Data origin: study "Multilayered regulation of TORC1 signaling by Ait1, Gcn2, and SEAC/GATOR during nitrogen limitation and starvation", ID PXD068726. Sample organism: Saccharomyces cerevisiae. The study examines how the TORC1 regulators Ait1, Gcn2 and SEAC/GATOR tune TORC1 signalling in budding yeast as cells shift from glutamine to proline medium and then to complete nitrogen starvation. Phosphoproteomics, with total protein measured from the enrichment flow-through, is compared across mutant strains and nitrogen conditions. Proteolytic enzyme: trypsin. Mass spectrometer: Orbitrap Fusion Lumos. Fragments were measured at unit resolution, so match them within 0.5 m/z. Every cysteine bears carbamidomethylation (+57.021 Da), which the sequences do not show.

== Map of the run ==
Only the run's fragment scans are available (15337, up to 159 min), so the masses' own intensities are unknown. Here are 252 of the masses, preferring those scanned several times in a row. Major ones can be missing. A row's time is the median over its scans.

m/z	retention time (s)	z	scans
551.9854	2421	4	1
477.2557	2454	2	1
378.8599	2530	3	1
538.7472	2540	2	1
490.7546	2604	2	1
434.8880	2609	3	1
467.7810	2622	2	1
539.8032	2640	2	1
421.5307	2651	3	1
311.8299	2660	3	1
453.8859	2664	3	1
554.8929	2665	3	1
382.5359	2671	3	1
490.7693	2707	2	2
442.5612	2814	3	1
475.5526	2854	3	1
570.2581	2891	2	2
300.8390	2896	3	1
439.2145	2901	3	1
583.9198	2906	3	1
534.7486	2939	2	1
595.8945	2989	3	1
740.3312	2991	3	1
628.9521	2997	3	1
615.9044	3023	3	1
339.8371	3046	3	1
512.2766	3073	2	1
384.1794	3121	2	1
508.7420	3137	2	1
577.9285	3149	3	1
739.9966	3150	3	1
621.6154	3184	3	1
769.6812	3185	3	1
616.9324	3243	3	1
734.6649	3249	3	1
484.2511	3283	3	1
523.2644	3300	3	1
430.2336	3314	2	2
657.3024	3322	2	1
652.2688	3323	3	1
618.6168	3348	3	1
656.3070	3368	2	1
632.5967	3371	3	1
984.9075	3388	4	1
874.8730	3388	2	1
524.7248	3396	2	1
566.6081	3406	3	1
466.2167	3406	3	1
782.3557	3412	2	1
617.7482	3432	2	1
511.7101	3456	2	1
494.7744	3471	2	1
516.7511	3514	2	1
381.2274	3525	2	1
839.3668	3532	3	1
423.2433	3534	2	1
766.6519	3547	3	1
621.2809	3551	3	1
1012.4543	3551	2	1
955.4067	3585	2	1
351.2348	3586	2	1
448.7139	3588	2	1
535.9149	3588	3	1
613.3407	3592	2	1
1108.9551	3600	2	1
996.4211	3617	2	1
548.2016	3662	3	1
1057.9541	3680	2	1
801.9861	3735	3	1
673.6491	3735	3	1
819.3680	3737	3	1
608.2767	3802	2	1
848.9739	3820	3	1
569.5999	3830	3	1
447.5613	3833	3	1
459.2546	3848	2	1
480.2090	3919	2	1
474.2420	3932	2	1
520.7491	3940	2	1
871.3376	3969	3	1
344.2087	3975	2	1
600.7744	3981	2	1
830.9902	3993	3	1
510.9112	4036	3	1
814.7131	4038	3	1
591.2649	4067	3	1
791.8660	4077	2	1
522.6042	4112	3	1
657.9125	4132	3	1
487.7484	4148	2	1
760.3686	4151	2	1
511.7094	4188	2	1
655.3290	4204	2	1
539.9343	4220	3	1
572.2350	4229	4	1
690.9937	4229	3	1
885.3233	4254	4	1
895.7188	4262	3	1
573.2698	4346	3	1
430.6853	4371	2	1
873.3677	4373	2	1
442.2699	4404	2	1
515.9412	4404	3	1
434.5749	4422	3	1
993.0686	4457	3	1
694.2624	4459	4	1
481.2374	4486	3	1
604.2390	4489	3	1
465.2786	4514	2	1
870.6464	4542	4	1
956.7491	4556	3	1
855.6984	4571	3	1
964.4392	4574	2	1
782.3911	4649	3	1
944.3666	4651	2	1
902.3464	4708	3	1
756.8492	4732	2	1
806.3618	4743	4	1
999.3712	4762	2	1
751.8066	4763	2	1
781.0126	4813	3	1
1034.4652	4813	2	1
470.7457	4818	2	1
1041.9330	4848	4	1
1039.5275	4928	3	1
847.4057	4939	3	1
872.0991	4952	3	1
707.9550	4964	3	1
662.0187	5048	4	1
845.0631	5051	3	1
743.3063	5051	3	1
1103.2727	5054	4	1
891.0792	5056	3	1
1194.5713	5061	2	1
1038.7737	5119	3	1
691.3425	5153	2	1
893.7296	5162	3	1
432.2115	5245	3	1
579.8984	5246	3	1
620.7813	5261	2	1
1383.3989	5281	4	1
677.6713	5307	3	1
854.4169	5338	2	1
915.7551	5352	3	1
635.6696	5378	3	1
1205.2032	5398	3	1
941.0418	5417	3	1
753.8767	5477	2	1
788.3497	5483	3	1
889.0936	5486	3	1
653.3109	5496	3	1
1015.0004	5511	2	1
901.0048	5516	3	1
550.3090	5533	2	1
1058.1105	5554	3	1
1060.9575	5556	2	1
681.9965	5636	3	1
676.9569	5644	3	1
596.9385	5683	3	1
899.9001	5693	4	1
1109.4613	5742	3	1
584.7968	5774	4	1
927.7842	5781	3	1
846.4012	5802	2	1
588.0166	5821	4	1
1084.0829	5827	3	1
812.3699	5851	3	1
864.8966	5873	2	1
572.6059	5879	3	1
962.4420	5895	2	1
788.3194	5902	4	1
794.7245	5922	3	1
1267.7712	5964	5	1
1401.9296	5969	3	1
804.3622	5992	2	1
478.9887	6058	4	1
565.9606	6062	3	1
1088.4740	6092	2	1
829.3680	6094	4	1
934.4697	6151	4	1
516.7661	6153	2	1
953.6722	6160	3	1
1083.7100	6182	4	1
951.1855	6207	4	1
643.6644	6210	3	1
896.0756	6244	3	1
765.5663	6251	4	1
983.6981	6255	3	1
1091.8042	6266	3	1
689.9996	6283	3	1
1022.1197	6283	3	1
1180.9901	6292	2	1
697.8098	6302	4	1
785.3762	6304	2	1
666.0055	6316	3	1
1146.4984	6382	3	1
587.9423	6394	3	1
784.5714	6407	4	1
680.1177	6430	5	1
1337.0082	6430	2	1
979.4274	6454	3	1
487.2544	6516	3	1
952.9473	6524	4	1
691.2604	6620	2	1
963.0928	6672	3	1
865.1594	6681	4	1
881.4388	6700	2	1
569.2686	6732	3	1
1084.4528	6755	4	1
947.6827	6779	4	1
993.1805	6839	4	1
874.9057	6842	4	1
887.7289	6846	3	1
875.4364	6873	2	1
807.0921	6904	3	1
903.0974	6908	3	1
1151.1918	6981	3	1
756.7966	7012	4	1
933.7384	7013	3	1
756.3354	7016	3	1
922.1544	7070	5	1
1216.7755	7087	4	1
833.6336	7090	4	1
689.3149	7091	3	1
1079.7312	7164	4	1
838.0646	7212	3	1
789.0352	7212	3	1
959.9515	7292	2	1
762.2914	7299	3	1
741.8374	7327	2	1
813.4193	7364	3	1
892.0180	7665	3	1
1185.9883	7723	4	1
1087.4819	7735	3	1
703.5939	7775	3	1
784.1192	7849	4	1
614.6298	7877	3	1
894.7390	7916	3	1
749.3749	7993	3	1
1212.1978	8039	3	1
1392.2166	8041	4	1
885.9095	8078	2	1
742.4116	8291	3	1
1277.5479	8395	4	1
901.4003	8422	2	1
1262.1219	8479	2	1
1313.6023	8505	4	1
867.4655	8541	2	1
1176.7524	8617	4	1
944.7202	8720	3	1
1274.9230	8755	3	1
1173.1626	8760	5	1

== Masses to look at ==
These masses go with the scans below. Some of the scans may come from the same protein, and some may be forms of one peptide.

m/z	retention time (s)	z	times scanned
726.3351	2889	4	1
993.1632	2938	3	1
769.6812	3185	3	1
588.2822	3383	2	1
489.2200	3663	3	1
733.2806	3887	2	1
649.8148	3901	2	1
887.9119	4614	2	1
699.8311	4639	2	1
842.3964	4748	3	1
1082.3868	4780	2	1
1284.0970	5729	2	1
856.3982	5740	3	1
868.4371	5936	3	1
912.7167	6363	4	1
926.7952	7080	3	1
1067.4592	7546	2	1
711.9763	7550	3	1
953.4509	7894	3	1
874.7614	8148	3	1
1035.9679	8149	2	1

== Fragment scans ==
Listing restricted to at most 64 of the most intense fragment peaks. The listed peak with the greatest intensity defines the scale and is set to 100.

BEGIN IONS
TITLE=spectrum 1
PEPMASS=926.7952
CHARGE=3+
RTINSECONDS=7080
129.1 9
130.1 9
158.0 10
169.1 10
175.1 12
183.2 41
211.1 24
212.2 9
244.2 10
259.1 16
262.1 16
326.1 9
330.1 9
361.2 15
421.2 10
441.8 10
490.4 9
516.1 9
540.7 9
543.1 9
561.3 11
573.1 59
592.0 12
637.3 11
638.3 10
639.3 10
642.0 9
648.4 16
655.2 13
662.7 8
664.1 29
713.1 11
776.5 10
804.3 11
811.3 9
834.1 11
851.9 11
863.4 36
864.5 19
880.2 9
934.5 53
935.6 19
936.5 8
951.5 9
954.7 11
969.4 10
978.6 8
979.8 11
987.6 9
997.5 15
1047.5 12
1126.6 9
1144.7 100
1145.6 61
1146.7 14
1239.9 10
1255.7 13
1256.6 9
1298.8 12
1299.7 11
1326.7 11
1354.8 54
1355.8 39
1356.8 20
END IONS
Potential peptides:
- RTYSFS[Phospho]SSVSGNAPLPLASQSSLVSR	40%
- RTYSFSS[Phospho]SVSGNAPLPLASQSSLVSR	25%
- RTYSFSSS[Phospho]VSGNAPLPLASQSSLVSR	15%
- RTYS[Phospho]FSSSVSGNAPLPLASQSSLVSR	10%
Too few site-determining ions to place the modification firmly.
Identified fragments (top candidate):
129.1 → a1+
175.1 → y1+
211.1 → b3++
262.1 → y2+
361.2 → y3+
421.2 → b3+
561.3 → y5+
573.1 → y11++
592.0 → b10++
637.3 → b5-H2O+
648.4 → y6+
655.2 → b5+
713.1 → b13++ or y14++
776.5 → y7+
804.3 → b6-H2O+
811.3 → b7-H3PO4+
863.4 → y8+
864.5 → y8+ iso1
934.5 → y9+
997.5 → b9-H3PO4+
1047.5 → y10+
1126.6 → y11-H2O+
1144.7 → y11+
1145.6 → y11+ iso1
1354.8 → y13+
1355.8 → y13+ iso1

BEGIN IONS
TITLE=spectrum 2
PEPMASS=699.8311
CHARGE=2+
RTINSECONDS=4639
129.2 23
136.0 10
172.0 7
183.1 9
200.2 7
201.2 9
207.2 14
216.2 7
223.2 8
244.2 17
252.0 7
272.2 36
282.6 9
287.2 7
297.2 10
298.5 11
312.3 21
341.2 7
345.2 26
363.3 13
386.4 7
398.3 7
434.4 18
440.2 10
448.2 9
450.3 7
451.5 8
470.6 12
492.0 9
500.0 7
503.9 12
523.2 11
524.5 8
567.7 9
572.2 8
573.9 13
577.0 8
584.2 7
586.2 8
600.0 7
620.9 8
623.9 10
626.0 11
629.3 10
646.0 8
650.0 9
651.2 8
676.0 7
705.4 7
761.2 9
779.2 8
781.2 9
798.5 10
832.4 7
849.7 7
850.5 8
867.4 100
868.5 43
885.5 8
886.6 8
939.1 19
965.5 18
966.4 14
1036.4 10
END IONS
Potential peptides:
- FSQAPSTQIS[Phospho]PR	90%
Identified fragments:
207.2 → a2+
272.2 → y2+
341.2 → y3-H3PO4+
345.2 → b3-H2O+
363.3 → b3+
434.4 → b4+ or y8-H3PO4++
850.5 → y7-H2O+
867.4 → y8-H3PO4+
868.5 → y7+
965.5 → y8+

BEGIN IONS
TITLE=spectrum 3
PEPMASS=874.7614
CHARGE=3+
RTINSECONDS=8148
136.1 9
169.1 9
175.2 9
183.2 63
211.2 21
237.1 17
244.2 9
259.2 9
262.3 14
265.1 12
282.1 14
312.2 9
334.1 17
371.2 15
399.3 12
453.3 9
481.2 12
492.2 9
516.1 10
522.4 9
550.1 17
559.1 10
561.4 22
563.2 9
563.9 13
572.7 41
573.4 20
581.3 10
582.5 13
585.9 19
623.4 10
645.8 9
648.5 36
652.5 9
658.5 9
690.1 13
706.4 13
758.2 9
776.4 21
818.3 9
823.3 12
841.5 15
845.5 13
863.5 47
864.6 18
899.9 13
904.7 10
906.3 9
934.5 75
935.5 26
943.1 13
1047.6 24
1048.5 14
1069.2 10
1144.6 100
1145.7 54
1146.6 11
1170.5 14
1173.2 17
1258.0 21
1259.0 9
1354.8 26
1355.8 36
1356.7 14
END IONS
Potential peptides:
- TYS[Phospho]FSSSVSGNAPLPLASQSSLVSR	55%
- TYSFS[Phospho]SSVSGNAPLPLASQSSLVSR	20%
- TYSFSS[Phospho]SVSGNAPLPLASQSSLVSR	10%
- TYSFSSS[Phospho]VSGNAPLPLASQSSLVSR	5%
Too few site-determining ions to place the modification firmly.
Identified fragments (top candidate):
136.1 → imm Y
175.2 → y1+
237.1 → a2+
244.2 → y2-H2O+
262.3 → y2+
265.1 → b2+
334.1 → b3-H3PO4+
481.2 → b4-H3PO4+
561.4 → y5+
572.7 → y11++
585.9 → b12-H3PO4++
648.5 → y6+
776.4 → y7+
863.5 → y8+
864.6 → y8+ iso1
934.5 → y9+
1047.6 → y10+
1048.5 → y10+ iso1
1144.6 → y11+
1145.7 → y11+ iso1
1170.5 → b12-H3PO4+ or y23-H2O++
1354.8 → y13+

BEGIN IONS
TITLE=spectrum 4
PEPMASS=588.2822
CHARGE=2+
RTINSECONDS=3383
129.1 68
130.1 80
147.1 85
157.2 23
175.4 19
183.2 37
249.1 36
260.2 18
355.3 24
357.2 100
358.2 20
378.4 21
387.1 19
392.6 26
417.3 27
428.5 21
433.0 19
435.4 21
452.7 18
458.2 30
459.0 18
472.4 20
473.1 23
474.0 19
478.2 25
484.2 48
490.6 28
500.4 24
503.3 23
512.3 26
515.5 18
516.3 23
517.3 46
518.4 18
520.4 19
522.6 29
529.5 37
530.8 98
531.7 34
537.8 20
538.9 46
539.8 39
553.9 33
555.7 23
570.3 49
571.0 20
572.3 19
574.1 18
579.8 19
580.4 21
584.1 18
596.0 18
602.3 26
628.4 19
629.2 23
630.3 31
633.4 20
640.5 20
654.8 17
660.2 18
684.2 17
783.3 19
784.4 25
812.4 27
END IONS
Potential peptides:
- QHS[Phospho]DVATPLK	99%
Identified fragments:
129.1 → y1-H2O+
147.1 → y1+
249.1 → b2-NH3+
260.2 → y2+
357.2 → y3+
358.2 → y3+ iso1
433.0 → b3+
458.2 → y4+
512.3 → y5-NH3+
529.5 → y5+
538.9 → parent-H3PO4++
628.4 → y6+
629.2 → b5-H2O+
812.4 → y8-H3PO4+

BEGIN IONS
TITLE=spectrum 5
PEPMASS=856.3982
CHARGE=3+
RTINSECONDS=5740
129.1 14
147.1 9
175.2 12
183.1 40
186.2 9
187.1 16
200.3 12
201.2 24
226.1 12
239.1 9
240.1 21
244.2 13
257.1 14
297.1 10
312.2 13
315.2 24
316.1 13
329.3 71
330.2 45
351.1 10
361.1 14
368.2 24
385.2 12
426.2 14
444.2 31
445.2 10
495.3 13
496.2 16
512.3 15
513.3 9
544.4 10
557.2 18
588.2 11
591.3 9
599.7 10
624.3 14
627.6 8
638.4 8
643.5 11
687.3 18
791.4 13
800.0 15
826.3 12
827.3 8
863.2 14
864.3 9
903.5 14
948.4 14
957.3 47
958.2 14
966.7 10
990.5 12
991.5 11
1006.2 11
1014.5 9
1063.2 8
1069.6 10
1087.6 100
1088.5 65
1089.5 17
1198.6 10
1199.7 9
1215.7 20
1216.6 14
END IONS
Potential peptides:
- [Acetyl]-SAENISTGS[Phospho]PTGKQPSSEVNLGER	75%
- [Acetyl]-SAENISTGSPT[Phospho]GKQPSSEVNLGER	15%
- [Acetyl]-SAENIST[Phospho]GSPTGKQPSSEVNLGER	5%
Too few site-determining ions to place the modification firmly.
Identified fragments (top candidate):
175.2 → y1+
183.1 → b2-H2O+
201.2 → b2+
312.2 → b3-H2O+
361.1 → y3+
426.2 → b4-H2O+
444.2 → b4+
445.2 → b4+ iso1
544.4 → y10++
588.2 → y5+
687.3 → y6+
800.0 → y15++
903.5 → y8+
957.3 → y19-H3PO4++
990.5 → y9+
1006.2 → y19++
1069.6 → y10-H2O+ or b11-H3PO4+
1087.6 → y10+
1088.5 → y10+ iso1
1198.6 → y11-NH3+
1199.7 → y11-NH3+ iso1
1215.7 → y11+
1216.6 → y11+ iso1

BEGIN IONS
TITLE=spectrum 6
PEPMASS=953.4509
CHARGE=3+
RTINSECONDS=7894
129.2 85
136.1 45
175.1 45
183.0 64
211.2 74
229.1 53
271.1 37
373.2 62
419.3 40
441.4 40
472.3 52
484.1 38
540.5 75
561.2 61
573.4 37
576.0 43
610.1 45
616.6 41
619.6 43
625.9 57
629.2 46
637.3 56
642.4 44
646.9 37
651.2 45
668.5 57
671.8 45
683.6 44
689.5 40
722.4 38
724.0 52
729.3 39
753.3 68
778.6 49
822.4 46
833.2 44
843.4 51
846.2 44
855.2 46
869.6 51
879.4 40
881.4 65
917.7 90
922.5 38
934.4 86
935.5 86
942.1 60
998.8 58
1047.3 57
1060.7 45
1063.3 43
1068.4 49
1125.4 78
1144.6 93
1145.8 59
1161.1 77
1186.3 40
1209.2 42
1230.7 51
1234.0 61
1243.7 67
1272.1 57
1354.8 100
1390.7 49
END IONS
Potential peptides:
- RTYS[Phospho]FSSS[Phospho]VSGNAPLPLASQSSLVSR	20%
- RTYS[Phospho]FSS[Phospho]SVSGNAPLPLASQSSLVSR	15%
- RTYS[Phospho]FSSSVS[Phospho]GNAPLPLASQSSLVSR	15%
- RT[Phospho]YSFSSS[Phospho]VSGNAPLPLASQSSLVSR	5%
Too few site-determining ions to place the modification firmly.
Identified fragments (top candidate):
129.2 → a1+
136.1 → imm Y
175.1 → y1+
211.2 → b3++
561.2 → y5+
637.3 → b5-H3PO4+
668.5 → b12-H3PO4++
822.4 → b6+
934.4 → y9+
998.8 → b18++
1047.3 → y10+
1144.6 → y11+
1145.8 → y11+ iso1
1354.8 → y13+

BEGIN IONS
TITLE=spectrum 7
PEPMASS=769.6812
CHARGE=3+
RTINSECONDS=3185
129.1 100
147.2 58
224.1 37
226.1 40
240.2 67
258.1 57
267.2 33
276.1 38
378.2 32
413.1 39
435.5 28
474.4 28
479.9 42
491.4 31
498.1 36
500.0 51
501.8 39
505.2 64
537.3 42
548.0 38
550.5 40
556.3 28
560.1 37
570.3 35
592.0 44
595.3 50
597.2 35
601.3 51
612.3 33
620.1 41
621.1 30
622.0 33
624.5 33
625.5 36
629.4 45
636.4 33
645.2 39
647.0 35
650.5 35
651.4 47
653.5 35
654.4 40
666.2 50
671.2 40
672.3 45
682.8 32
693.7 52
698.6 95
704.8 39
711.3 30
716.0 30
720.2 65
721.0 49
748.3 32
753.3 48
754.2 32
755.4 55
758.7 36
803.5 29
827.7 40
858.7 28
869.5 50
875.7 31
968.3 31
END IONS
Potential peptides:
- EQS[Phospho]NNLNKQDGENTLQHEK at M+1	95%
Identified fragments:
147.2 → y1+
258.1 → b2+
276.1 → y2+
413.1 → y3+
435.5 → y7++
654.4 → y5+
755.4 → y6+
827.7 → y14++
869.5 → y7+

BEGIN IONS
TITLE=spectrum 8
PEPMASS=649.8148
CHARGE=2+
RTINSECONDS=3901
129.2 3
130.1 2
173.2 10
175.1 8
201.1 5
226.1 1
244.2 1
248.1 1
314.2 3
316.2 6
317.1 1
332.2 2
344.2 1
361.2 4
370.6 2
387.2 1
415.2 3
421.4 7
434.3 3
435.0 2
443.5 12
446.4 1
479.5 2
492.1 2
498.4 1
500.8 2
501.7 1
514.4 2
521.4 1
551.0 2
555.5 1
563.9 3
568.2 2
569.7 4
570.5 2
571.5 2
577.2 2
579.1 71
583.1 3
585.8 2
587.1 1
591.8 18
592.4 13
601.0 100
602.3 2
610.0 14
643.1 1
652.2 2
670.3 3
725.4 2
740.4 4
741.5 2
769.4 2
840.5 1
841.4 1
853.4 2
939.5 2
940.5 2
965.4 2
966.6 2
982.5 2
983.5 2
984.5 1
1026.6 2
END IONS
Potential peptides:
- SLDVVRTS[Phospho]GER	60%
- SLDVVRT[Phospho]SGER	30%
Too few site-determining ions to place the modification firmly.
Identified fragments (top candidate):
173.2 → a2+
175.1 → y1+
201.1 → b2+
316.2 → b3+
361.2 → y3+
415.2 → b4+
443.5 → y8-H3PO4++
500.8 → y9-H3PO4++
601.0 → parent-H3PO4++
670.3 → b6+
840.5 → b8-H3PO4+
983.5 → y8+
984.5 → y8+ iso1
1026.6 → b10-H3PO4+

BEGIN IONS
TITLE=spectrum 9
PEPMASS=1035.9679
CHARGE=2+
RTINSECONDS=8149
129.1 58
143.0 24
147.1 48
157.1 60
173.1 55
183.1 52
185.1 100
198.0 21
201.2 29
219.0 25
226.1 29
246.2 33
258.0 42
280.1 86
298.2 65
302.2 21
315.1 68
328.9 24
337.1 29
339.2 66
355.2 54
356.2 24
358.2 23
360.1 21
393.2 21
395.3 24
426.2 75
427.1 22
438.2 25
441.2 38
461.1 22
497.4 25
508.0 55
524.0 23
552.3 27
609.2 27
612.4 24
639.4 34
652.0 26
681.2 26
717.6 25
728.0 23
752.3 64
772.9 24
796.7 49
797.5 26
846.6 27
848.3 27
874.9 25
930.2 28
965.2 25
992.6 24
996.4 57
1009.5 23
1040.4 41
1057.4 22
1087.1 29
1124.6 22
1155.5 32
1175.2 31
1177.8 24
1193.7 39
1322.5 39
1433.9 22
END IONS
Potential peptides:
- SPLQPQES[Phospho]QEDLMDFVK	99%
Identified fragments:
129.1 → y1-H2O+
147.1 → y1+
157.1 → a2+
185.1 → b2+
246.2 → y2+
280.1 → b3-H2O+
298.2 → b3+
393.2 → y3+
426.2 → b4+
427.1 → b4+ iso1
508.0 → y4+
639.4 → y5+
752.3 → y6+
930.2 → b8-NH3+
992.6 → y16++
996.4 → y8+
1057.4 → b9-H2O+
1124.6 → y9+
1193.7 → y10-H3PO4+
1322.5 → y11-H3PO4+

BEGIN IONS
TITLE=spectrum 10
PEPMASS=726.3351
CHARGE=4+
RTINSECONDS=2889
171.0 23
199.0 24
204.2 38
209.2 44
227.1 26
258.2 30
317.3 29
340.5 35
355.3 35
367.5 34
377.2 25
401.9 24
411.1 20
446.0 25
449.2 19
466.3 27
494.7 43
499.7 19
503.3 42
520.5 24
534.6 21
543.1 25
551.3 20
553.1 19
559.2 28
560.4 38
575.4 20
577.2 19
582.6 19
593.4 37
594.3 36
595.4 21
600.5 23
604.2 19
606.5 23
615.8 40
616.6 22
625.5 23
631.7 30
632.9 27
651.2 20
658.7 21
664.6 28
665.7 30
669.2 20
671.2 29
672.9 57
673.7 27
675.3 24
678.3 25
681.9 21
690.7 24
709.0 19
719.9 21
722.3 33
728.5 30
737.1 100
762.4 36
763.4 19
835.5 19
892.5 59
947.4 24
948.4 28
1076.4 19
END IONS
Potential peptides:
- HASVSHNSQGPQNQPEQEGQSDQDIGK	99%
Identified fragments:
204.2 → y2+
209.2 → b2+
317.3 → y3+
367.5 → b7++
377.2 → b4-H2O+
503.3 → b10++
560.4 → y5+
615.8 → b12++
672.9 → b13++
675.3 → y6+
737.1 → b14++
762.4 → y7+
763.4 → y7+ iso1
947.4 → y9+
948.4 → b9+
1076.4 → y10+ or y20-H2O++

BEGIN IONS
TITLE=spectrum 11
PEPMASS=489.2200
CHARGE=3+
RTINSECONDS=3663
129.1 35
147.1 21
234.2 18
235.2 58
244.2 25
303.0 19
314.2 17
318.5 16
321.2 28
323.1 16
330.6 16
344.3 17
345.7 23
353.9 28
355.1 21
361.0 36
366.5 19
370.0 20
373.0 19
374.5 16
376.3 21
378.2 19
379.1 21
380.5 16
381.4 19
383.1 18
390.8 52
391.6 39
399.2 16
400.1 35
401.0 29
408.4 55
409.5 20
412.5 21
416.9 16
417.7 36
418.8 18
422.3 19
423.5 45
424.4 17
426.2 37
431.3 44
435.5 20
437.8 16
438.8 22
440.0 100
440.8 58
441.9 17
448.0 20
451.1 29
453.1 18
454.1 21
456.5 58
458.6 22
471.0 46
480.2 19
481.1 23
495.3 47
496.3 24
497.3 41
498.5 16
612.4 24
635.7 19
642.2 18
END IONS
Potential peptides:
- SRAS[Phospho]LDNFSSSSK	70%
- S[Phospho]RASLDNFSSSSK	30%
Too few site-determining ions to place the modification firmly.
Identified fragments (top candidate):
129.1 → y1-H2O+
147.1 → y1+
234.2 → y2+
244.2 → b2+
321.2 → y3+
408.4 → y4+
409.5 → y4+ iso1
456.5 → parent-H3PO4+++
495.3 → y5+
497.3 → b5-H3PO4+
642.2 → y6+

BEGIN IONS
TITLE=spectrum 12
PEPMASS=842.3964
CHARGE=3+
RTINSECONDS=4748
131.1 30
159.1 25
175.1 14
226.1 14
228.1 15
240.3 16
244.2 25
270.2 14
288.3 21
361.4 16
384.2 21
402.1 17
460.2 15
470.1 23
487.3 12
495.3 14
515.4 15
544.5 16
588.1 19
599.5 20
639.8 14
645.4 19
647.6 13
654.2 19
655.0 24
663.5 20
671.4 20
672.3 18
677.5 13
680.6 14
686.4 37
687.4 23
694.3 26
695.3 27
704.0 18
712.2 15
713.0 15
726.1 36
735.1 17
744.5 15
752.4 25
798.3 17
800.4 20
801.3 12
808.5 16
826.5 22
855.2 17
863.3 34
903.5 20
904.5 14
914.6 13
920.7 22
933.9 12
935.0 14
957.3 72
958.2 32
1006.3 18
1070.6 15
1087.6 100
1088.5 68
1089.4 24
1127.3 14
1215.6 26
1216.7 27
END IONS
Potential peptides:
- SAENISTGS[Phospho]PTGKQPSSEVNLGER	80%
- SAENISTGSPT[Phospho]GKQPSSEVNLGER	5%
- SAENIST[Phospho]GSPTGKQPSSEVNLGER	5%
Too few site-determining ions to place the modification firmly.
Identified fragments (top candidate):
131.1 → a2+
159.1 → b2+
175.1 → y1+
270.2 → b3-H2O+
288.3 → b3+
384.2 → b4-H2O+
402.1 → b4+
487.3 → a5+
515.4 → b5+
544.5 → y10++
663.5 → y12-H2O++
687.4 → y6+
800.4 → y15++
863.3 → y17-H3PO4++
903.5 → y8+
904.5 → y8+ iso1
920.7 → b19-H3PO4++
957.3 → y19-H3PO4++
1087.6 → y10+
1088.5 → y10+ iso1
1127.3 → b23-H3PO4++
1215.6 → y11+

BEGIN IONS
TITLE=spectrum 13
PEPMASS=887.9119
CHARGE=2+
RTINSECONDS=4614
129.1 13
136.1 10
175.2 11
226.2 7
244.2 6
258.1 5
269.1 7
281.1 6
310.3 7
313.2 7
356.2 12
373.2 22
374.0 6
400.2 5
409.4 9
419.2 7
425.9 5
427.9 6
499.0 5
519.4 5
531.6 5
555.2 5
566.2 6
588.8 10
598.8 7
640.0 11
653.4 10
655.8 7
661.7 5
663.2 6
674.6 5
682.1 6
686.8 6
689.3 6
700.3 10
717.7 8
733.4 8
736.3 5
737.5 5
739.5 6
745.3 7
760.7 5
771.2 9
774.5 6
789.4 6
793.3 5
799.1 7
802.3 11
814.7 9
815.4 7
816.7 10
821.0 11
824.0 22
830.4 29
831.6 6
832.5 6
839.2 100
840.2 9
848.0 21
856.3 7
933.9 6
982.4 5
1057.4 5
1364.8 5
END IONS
Potential peptides:
- RSS[Phospho]SFTETVPTEPTR	50%
- RS[Phospho]SSFTETVPTEPTR	20%
- RSSSFTET[Phospho]VPTEPTR	10%
- RSSS[Phospho]FTETVPTEPTR	5%
Too few site-determining ions to place the modification firmly.
Identified fragments (top candidate):
129.1 → a1+
175.2 → y1+
226.2 → b2-H2O+
244.2 → b2+
258.1 → y2-H2O+
313.2 → b3-H3PO4+
356.2 → y3-NH3+
373.2 → y3+
374.0 → y3+ iso1
400.2 → b4-H3PO4+
700.3 → y6+
717.7 → y13-H3PO4++
839.2 → parent-H3PO4++
1057.4 → b9-H2O+
1364.8 → y12+

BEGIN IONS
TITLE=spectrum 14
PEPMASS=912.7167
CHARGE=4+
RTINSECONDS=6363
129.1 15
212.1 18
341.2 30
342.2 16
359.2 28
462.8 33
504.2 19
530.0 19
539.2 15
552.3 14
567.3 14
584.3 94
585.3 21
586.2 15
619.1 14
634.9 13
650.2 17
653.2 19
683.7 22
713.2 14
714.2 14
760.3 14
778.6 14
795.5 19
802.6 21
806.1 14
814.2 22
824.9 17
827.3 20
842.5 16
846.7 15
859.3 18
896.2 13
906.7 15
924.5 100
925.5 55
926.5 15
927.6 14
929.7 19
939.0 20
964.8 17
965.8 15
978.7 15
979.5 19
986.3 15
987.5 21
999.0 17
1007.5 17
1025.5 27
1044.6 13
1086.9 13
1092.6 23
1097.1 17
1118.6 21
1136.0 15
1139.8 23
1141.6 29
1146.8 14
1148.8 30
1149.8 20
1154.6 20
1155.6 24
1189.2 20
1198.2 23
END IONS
Potential peptides:
- EGS[Phospho]PAILTTGKPSSRPQDAPPLIVETPNEPGAPSR at M+1	35%
- EGS[Phospho]PALLTTGKPSSRPQDAPPLIVETPNEPGAPSR at M+1	35%
- EGSPAILTTGKPSS[Phospho]RPQDAPPLIVETPNEPGAPSR at M+1	5%
Identified fragments (top candidate):
341.2 → y3-H2O+
359.2 → y3+
462.8 → y9++
567.3 → y6-NH3+
584.3 → y6+
585.3 → y6+ iso1
806.1 → y23+++
827.3 → y8+
924.5 → y9+
925.5 → y9+ iso1
978.7 → b19-H2O++
1007.5 → b10+
1025.5 → y10+
1148.8 → b23-H3PO4++
1154.6 → y11+

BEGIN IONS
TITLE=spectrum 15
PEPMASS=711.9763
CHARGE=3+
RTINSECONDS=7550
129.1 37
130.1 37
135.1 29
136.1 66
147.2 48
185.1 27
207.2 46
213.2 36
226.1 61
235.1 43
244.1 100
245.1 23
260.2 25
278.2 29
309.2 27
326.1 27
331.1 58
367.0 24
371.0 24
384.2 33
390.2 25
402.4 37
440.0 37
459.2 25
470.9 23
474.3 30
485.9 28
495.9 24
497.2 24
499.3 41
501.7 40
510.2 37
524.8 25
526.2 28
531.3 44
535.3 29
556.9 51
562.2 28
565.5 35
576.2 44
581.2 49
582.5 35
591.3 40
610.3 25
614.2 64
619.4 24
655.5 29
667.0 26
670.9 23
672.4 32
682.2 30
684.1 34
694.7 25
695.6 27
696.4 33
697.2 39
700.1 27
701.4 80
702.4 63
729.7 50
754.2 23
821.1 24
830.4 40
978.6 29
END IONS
Potential peptides:
- AYEPDLS[Phospho]DADFEGIEASPK	99%
Identified fragments:
129.1 → y1-H2O+
136.1 → imm Y
147.2 → y1+
226.1 → y2-H2O+
235.1 → b2+
244.1 → y2+
331.1 → y3+
402.4 → y4+
531.3 → y5+
576.2 → b5+
582.5 → y11++
701.4 → y7+
830.4 → y8+

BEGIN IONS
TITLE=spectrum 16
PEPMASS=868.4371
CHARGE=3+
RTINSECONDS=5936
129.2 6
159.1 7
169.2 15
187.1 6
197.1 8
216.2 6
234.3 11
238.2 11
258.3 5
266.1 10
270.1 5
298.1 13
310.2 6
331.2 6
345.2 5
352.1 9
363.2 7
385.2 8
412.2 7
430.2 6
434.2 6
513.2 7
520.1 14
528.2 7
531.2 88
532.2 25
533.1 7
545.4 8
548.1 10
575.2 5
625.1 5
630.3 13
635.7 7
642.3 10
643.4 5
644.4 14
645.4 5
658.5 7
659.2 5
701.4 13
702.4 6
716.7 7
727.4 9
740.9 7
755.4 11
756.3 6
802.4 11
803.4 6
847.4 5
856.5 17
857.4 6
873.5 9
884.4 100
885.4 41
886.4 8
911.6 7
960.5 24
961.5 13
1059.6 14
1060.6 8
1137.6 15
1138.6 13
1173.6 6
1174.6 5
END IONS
Potential peptides:
- RNEQNLEPSS[Phospho]PVLVSATAVPAESK	75%
- RNEQNLEPS[Phospho]SPVLVSATAVPAESK	20%
Too few site-determining ions to place the modification firmly.
Identified fragments (top candidate):
216.2 → y2-H2O+
234.3 → y2+
266.1 → y5++
345.2 → y3-H2O+
363.2 → y3+
434.2 → y4+
513.2 → y5-H2O+
528.2 → b4+
531.2 → y5+
532.2 → y5+ iso1
630.3 → y6+
642.3 → b5+
643.4 → b5+ iso1
701.4 → y7+
702.4 → y7+ iso1
727.4 → a6+
755.4 → b6+
756.3 → b6+ iso1
802.4 → y8+
803.4 → y8+ iso1
856.5 → y9-NH3+ or a7+
873.5 → y9+
884.4 → b7+
885.4 → b7+ iso1
960.5 → y10+
961.5 → y10+ iso1
1059.6 → y11+
1060.6 → y11+ iso1

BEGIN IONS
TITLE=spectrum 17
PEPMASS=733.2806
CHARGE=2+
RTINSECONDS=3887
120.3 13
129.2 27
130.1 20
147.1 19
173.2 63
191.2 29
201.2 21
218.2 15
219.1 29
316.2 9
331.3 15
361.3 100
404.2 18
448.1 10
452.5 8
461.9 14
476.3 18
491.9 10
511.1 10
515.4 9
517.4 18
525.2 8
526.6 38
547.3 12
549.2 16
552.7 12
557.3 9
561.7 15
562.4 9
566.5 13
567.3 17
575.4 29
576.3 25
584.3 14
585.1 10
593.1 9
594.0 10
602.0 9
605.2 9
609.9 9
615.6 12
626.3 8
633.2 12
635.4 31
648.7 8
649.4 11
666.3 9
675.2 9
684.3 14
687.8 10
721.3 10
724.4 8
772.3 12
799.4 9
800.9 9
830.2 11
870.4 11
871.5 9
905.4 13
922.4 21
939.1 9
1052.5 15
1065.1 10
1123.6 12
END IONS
Potential peptides:
- FAEGS[Phospho]GHSS[Phospho]DLAK	50%
- FAEGSGHS[Phospho]S[Phospho]DLAK	35%
- FAEGS[Phospho]GHS[Phospho]SDLAK	10%
Too few site-determining ions to place the modification firmly.
Identified fragments (top candidate):
129.2 → y1-H2O+
147.1 → y1+
191.2 → a2+
201.2 → b2-H2O+ or y2-NH3+
218.2 → y2+
219.1 → b2+
331.3 → y3+
461.9 → b9-H3PO4++
515.4 → y5-H3PO4+
684.3 → parent-H3PO4++
724.4 → parent-H2O++
922.4 → b9-H3PO4+

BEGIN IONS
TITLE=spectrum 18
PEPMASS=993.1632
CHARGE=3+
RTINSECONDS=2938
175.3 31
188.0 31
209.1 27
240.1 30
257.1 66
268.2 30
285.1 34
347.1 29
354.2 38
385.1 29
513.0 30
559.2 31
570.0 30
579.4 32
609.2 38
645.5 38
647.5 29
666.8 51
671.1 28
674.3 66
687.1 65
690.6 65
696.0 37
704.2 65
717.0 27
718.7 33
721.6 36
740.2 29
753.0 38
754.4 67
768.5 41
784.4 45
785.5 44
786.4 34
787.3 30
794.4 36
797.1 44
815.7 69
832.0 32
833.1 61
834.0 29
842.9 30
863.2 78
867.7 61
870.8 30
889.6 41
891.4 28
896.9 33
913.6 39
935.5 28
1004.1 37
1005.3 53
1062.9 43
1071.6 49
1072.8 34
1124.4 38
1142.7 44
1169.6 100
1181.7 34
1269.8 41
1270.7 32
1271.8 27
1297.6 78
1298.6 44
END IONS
Potential peptides:
- RQPQFQQQQQPQQQQQQQQQQQR	99%
Identified fragments:
175.3 → y1+
354.2 → a3+
559.2 → y4+
815.7 → y6+
913.6 → b7+
1071.6 → y8+
1072.8 → y8+ iso1
1169.6 → b9+
1181.7 → y9-H2O+
1297.6 → b10+
1298.6 → b10+ iso1

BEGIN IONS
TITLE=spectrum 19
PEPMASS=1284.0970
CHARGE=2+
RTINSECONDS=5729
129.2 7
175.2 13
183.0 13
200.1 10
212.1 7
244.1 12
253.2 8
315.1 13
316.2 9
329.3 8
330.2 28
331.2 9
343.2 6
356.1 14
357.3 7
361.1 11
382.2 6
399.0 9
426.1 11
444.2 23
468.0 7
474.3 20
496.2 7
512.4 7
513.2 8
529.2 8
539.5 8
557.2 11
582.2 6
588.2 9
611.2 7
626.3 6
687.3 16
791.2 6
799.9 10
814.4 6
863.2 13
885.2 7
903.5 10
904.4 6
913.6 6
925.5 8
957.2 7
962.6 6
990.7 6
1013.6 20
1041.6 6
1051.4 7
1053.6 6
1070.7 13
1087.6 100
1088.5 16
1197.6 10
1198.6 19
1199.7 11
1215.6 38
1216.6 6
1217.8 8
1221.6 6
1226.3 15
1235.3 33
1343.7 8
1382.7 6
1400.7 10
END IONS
Potential peptides:
- [Acetyl]-SAENISTGS[Phospho]PTGKQPSSEVNLGER	80%
- [Acetyl]-SAENISTGSPT[Phospho]GKQPSSEVNLGER	5%
- [Acetyl]-SAENIST[Phospho]GSPTGKQPSSEVNLGER	5%
Too few site-determining ions to place the modification firmly.
Identified fragments (top candidate):
175.2 → y1+
183.0 → b2-H2O+
330.2 → b3+
343.2 → y3-H2O+
361.1 → y3+
426.1 → b4-H2O+
444.2 → b4+
474.3 → y4+
529.2 → a5+
557.2 → b5+
588.2 → y5+
626.3 → b6-H2O+
687.3 → y6+
799.9 → y15++
863.2 → y17-H3PO4++
903.5 → y8+
904.4 → y8+ iso1
913.6 → y18-H3PO4++
957.2 → y19-H3PO4++
962.6 → y18++
1013.6 → y20-H3PO4++
1053.6 → y20-H2O++
1070.7 → y21-H3PO4++ or y10-NH3+
1087.6 → y10+
1088.5 → y10+ iso1
1197.6 → y11-H2O+
1198.6 → y11-NH3+
1199.7 → y11-NH3+ iso1
1215.6 → y11+
1216.6 → y11+ iso1
1235.3 → parent-H3PO4++
1343.7 → y12+
1400.7 → y13+

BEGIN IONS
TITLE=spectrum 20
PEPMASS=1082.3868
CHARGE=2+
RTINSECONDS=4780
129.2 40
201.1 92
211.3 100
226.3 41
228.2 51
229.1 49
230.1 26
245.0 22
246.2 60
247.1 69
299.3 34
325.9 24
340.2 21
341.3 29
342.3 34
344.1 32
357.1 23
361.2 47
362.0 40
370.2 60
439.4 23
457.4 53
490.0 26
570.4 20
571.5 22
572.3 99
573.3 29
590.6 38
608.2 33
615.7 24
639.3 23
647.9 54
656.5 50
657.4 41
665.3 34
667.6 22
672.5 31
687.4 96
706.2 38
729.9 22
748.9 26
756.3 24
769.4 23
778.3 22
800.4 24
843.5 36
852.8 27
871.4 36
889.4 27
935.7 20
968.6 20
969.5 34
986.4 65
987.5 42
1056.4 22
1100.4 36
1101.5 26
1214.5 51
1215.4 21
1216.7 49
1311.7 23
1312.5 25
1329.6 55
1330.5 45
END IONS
Potential peptides:
- ARAASDDS[Phospho]DDNNDENMDLD at M+1	98%
Identified fragments:
228.2 → b2+
247.1 → y2+
299.3 → b3+
370.2 → b4+
439.4 → b5-H2O+
457.4 → b5+
572.3 → b6+
573.3 → b6+ iso1
665.3 → b13-H3PO4++
687.4 → b7+
729.9 → b14-H3PO4++
756.3 → b8-H3PO4+
871.4 → b9-H3PO4+
969.5 → b9+
986.4 → b10-H3PO4+
987.5 → b10-H3PO4+ iso1
1056.4 → a10+
1100.4 → b11-H3PO4+
1101.5 → b11-H3PO4+ iso1
1214.5 → b12-H3PO4+
1215.4 → b12-H3PO4+ iso1
1312.5 → b12+
1329.6 → b13-H3PO4+
1330.5 → b13-H3PO4+ iso1

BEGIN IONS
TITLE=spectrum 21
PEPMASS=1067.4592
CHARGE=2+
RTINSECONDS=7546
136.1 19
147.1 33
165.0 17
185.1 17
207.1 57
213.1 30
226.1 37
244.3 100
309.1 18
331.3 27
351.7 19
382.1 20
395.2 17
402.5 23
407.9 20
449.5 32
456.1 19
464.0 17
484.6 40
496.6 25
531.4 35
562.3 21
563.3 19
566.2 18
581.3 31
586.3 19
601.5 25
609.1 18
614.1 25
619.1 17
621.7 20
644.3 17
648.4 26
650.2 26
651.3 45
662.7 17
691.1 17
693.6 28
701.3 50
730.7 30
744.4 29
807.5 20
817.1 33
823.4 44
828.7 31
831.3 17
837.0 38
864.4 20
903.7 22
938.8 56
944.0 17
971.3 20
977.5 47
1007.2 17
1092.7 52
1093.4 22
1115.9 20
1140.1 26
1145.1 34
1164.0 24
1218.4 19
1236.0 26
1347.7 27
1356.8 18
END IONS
The same neutral mass as scan 15, at another charge and at about the same time. Shared peaks include that scan's y1+, y2+, y3+, y4+, y5+ and y7+.
Potential peptides:
- AYEPDLS[Phospho]DADFEGIEASPK	90%
- AY[Phospho]EPDLSDADFEGIEASPK	10%
Too few site-determining ions to place the modification firmly.
Identified fragments (top candidate):
136.1 → imm Y
147.1 → y1+
207.1 → a2+
226.1 → y2-H2O+
244.3 → y2+
331.3 → y3+
402.5 → y4+
531.4 → y5+
644.3 → y6+
701.3 → y7+
837.0 → y16-H3PO4++
971.3 → b8+
977.5 → y9+
1092.7 → y10+
1347.7 → y13-H3PO4+

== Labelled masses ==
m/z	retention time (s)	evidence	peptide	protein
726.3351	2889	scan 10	HASVSHNSQGPQNQPEQEGQSDQDIGK	ATG13
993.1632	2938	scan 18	RQPQFQQQQQPQQQQQQQQQQQR	ATG13
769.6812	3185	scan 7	EQS[Phospho]NNLNKQDGENTLQHEK at M+1	NUP145
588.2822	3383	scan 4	QHS[Phospho]DVATPLK	PMD1
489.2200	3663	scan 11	SRAS[Phospho]LDNFSSSSK (site uncertain)	YTA6
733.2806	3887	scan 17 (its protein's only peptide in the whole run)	FAEGS[Phospho]GHSS[Phospho]DLAK (site uncertain)	SNG1 (rests on one peptide)
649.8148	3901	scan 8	SLDVVRTS[Phospho]GER (site uncertain)	YTA6
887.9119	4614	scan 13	RSS[Phospho]SFTETVPTEPTR (site uncertain)	PMD1
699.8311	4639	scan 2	FSQAPSTQIS[Phospho]PR	PMD1
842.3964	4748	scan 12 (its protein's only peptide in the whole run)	SAENISTGS[Phospho]PTGKQPSSEVNLGER (site uncertain)	SLO1 (rests on one peptide)
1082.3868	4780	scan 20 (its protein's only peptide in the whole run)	ARAASDDS[Phospho]DDNNDENMDLD at M+1	SSE2 (rests on one peptide)
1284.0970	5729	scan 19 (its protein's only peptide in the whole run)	[Acetyl]-SAENISTGS[Phospho]PTGKQPSSEVNLGER (site uncertain)	SLO1 (rests on one peptide)
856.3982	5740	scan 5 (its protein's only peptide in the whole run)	[Acetyl]-SAENISTGS[Phospho]PTGKQPSSEVNLGER (site uncertain)	SLO1 (rests on one peptide)
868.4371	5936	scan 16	RNEQNLEPSS[Phospho]PVLVSATAVPAESK (site uncertain)	YTA6
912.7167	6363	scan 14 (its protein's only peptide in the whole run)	EGS[Phospho]PAILTTGKPSSRPQDAPPLIVETPNEPGAPSR at M+1 (only a guess)	UBP13, if the peptide is right (rests on one peptide)
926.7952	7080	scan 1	RTYSFS[Phospho]SSVSGNAPLPLASQSSLVSR (site uncertain)	NUP145
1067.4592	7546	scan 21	AYEPDLS[Phospho]DADFEGIEASPK (site uncertain)	NUP145
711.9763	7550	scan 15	AYEPDLS[Phospho]DADFEGIEASPK	NUP145
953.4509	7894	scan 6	RTYS[Phospho]FSSS[Phospho]VSGNAPLPLASQSSLVSR (only a guess)	NUP145, if the peptide is right
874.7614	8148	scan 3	TYS[Phospho]FSSSVSGNAPLPLASQSSLVSR (site uncertain)	NUP145
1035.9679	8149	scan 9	SPLQPQES[Phospho]QEDLMDFVK	ATG13

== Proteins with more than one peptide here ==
- Scans 1, 3, 7, 15 and 21: 4 peptides of Nucleoporin NUP145 (NUP145, P49687). These scans cover residues 270-295, 437-455 and 673-691 of its 1317 residues. Scan 6 may belong here too.
- Scans 2, 4 and 13: 3 peptides of Negative regulator of sporulation PMD1 (PMD1, P32634). These scans cover residues 1353-1367, 1618-1627 and 1655-1666 of its 1753 residues.
- Scans 8, 11 and 16: 3 peptides of Probable 26S proteasome subunit YTA6 (YTA6, P40328). These scans cover residues 252-264, 278-288 and 393-416 of its 754 residues.
- Scans 9, 10 and 18: 3 peptides of Autophagy-related protein 13 (ATG13, Q06628). These scans cover residues 278-327 and 454-470 of its 738 residues.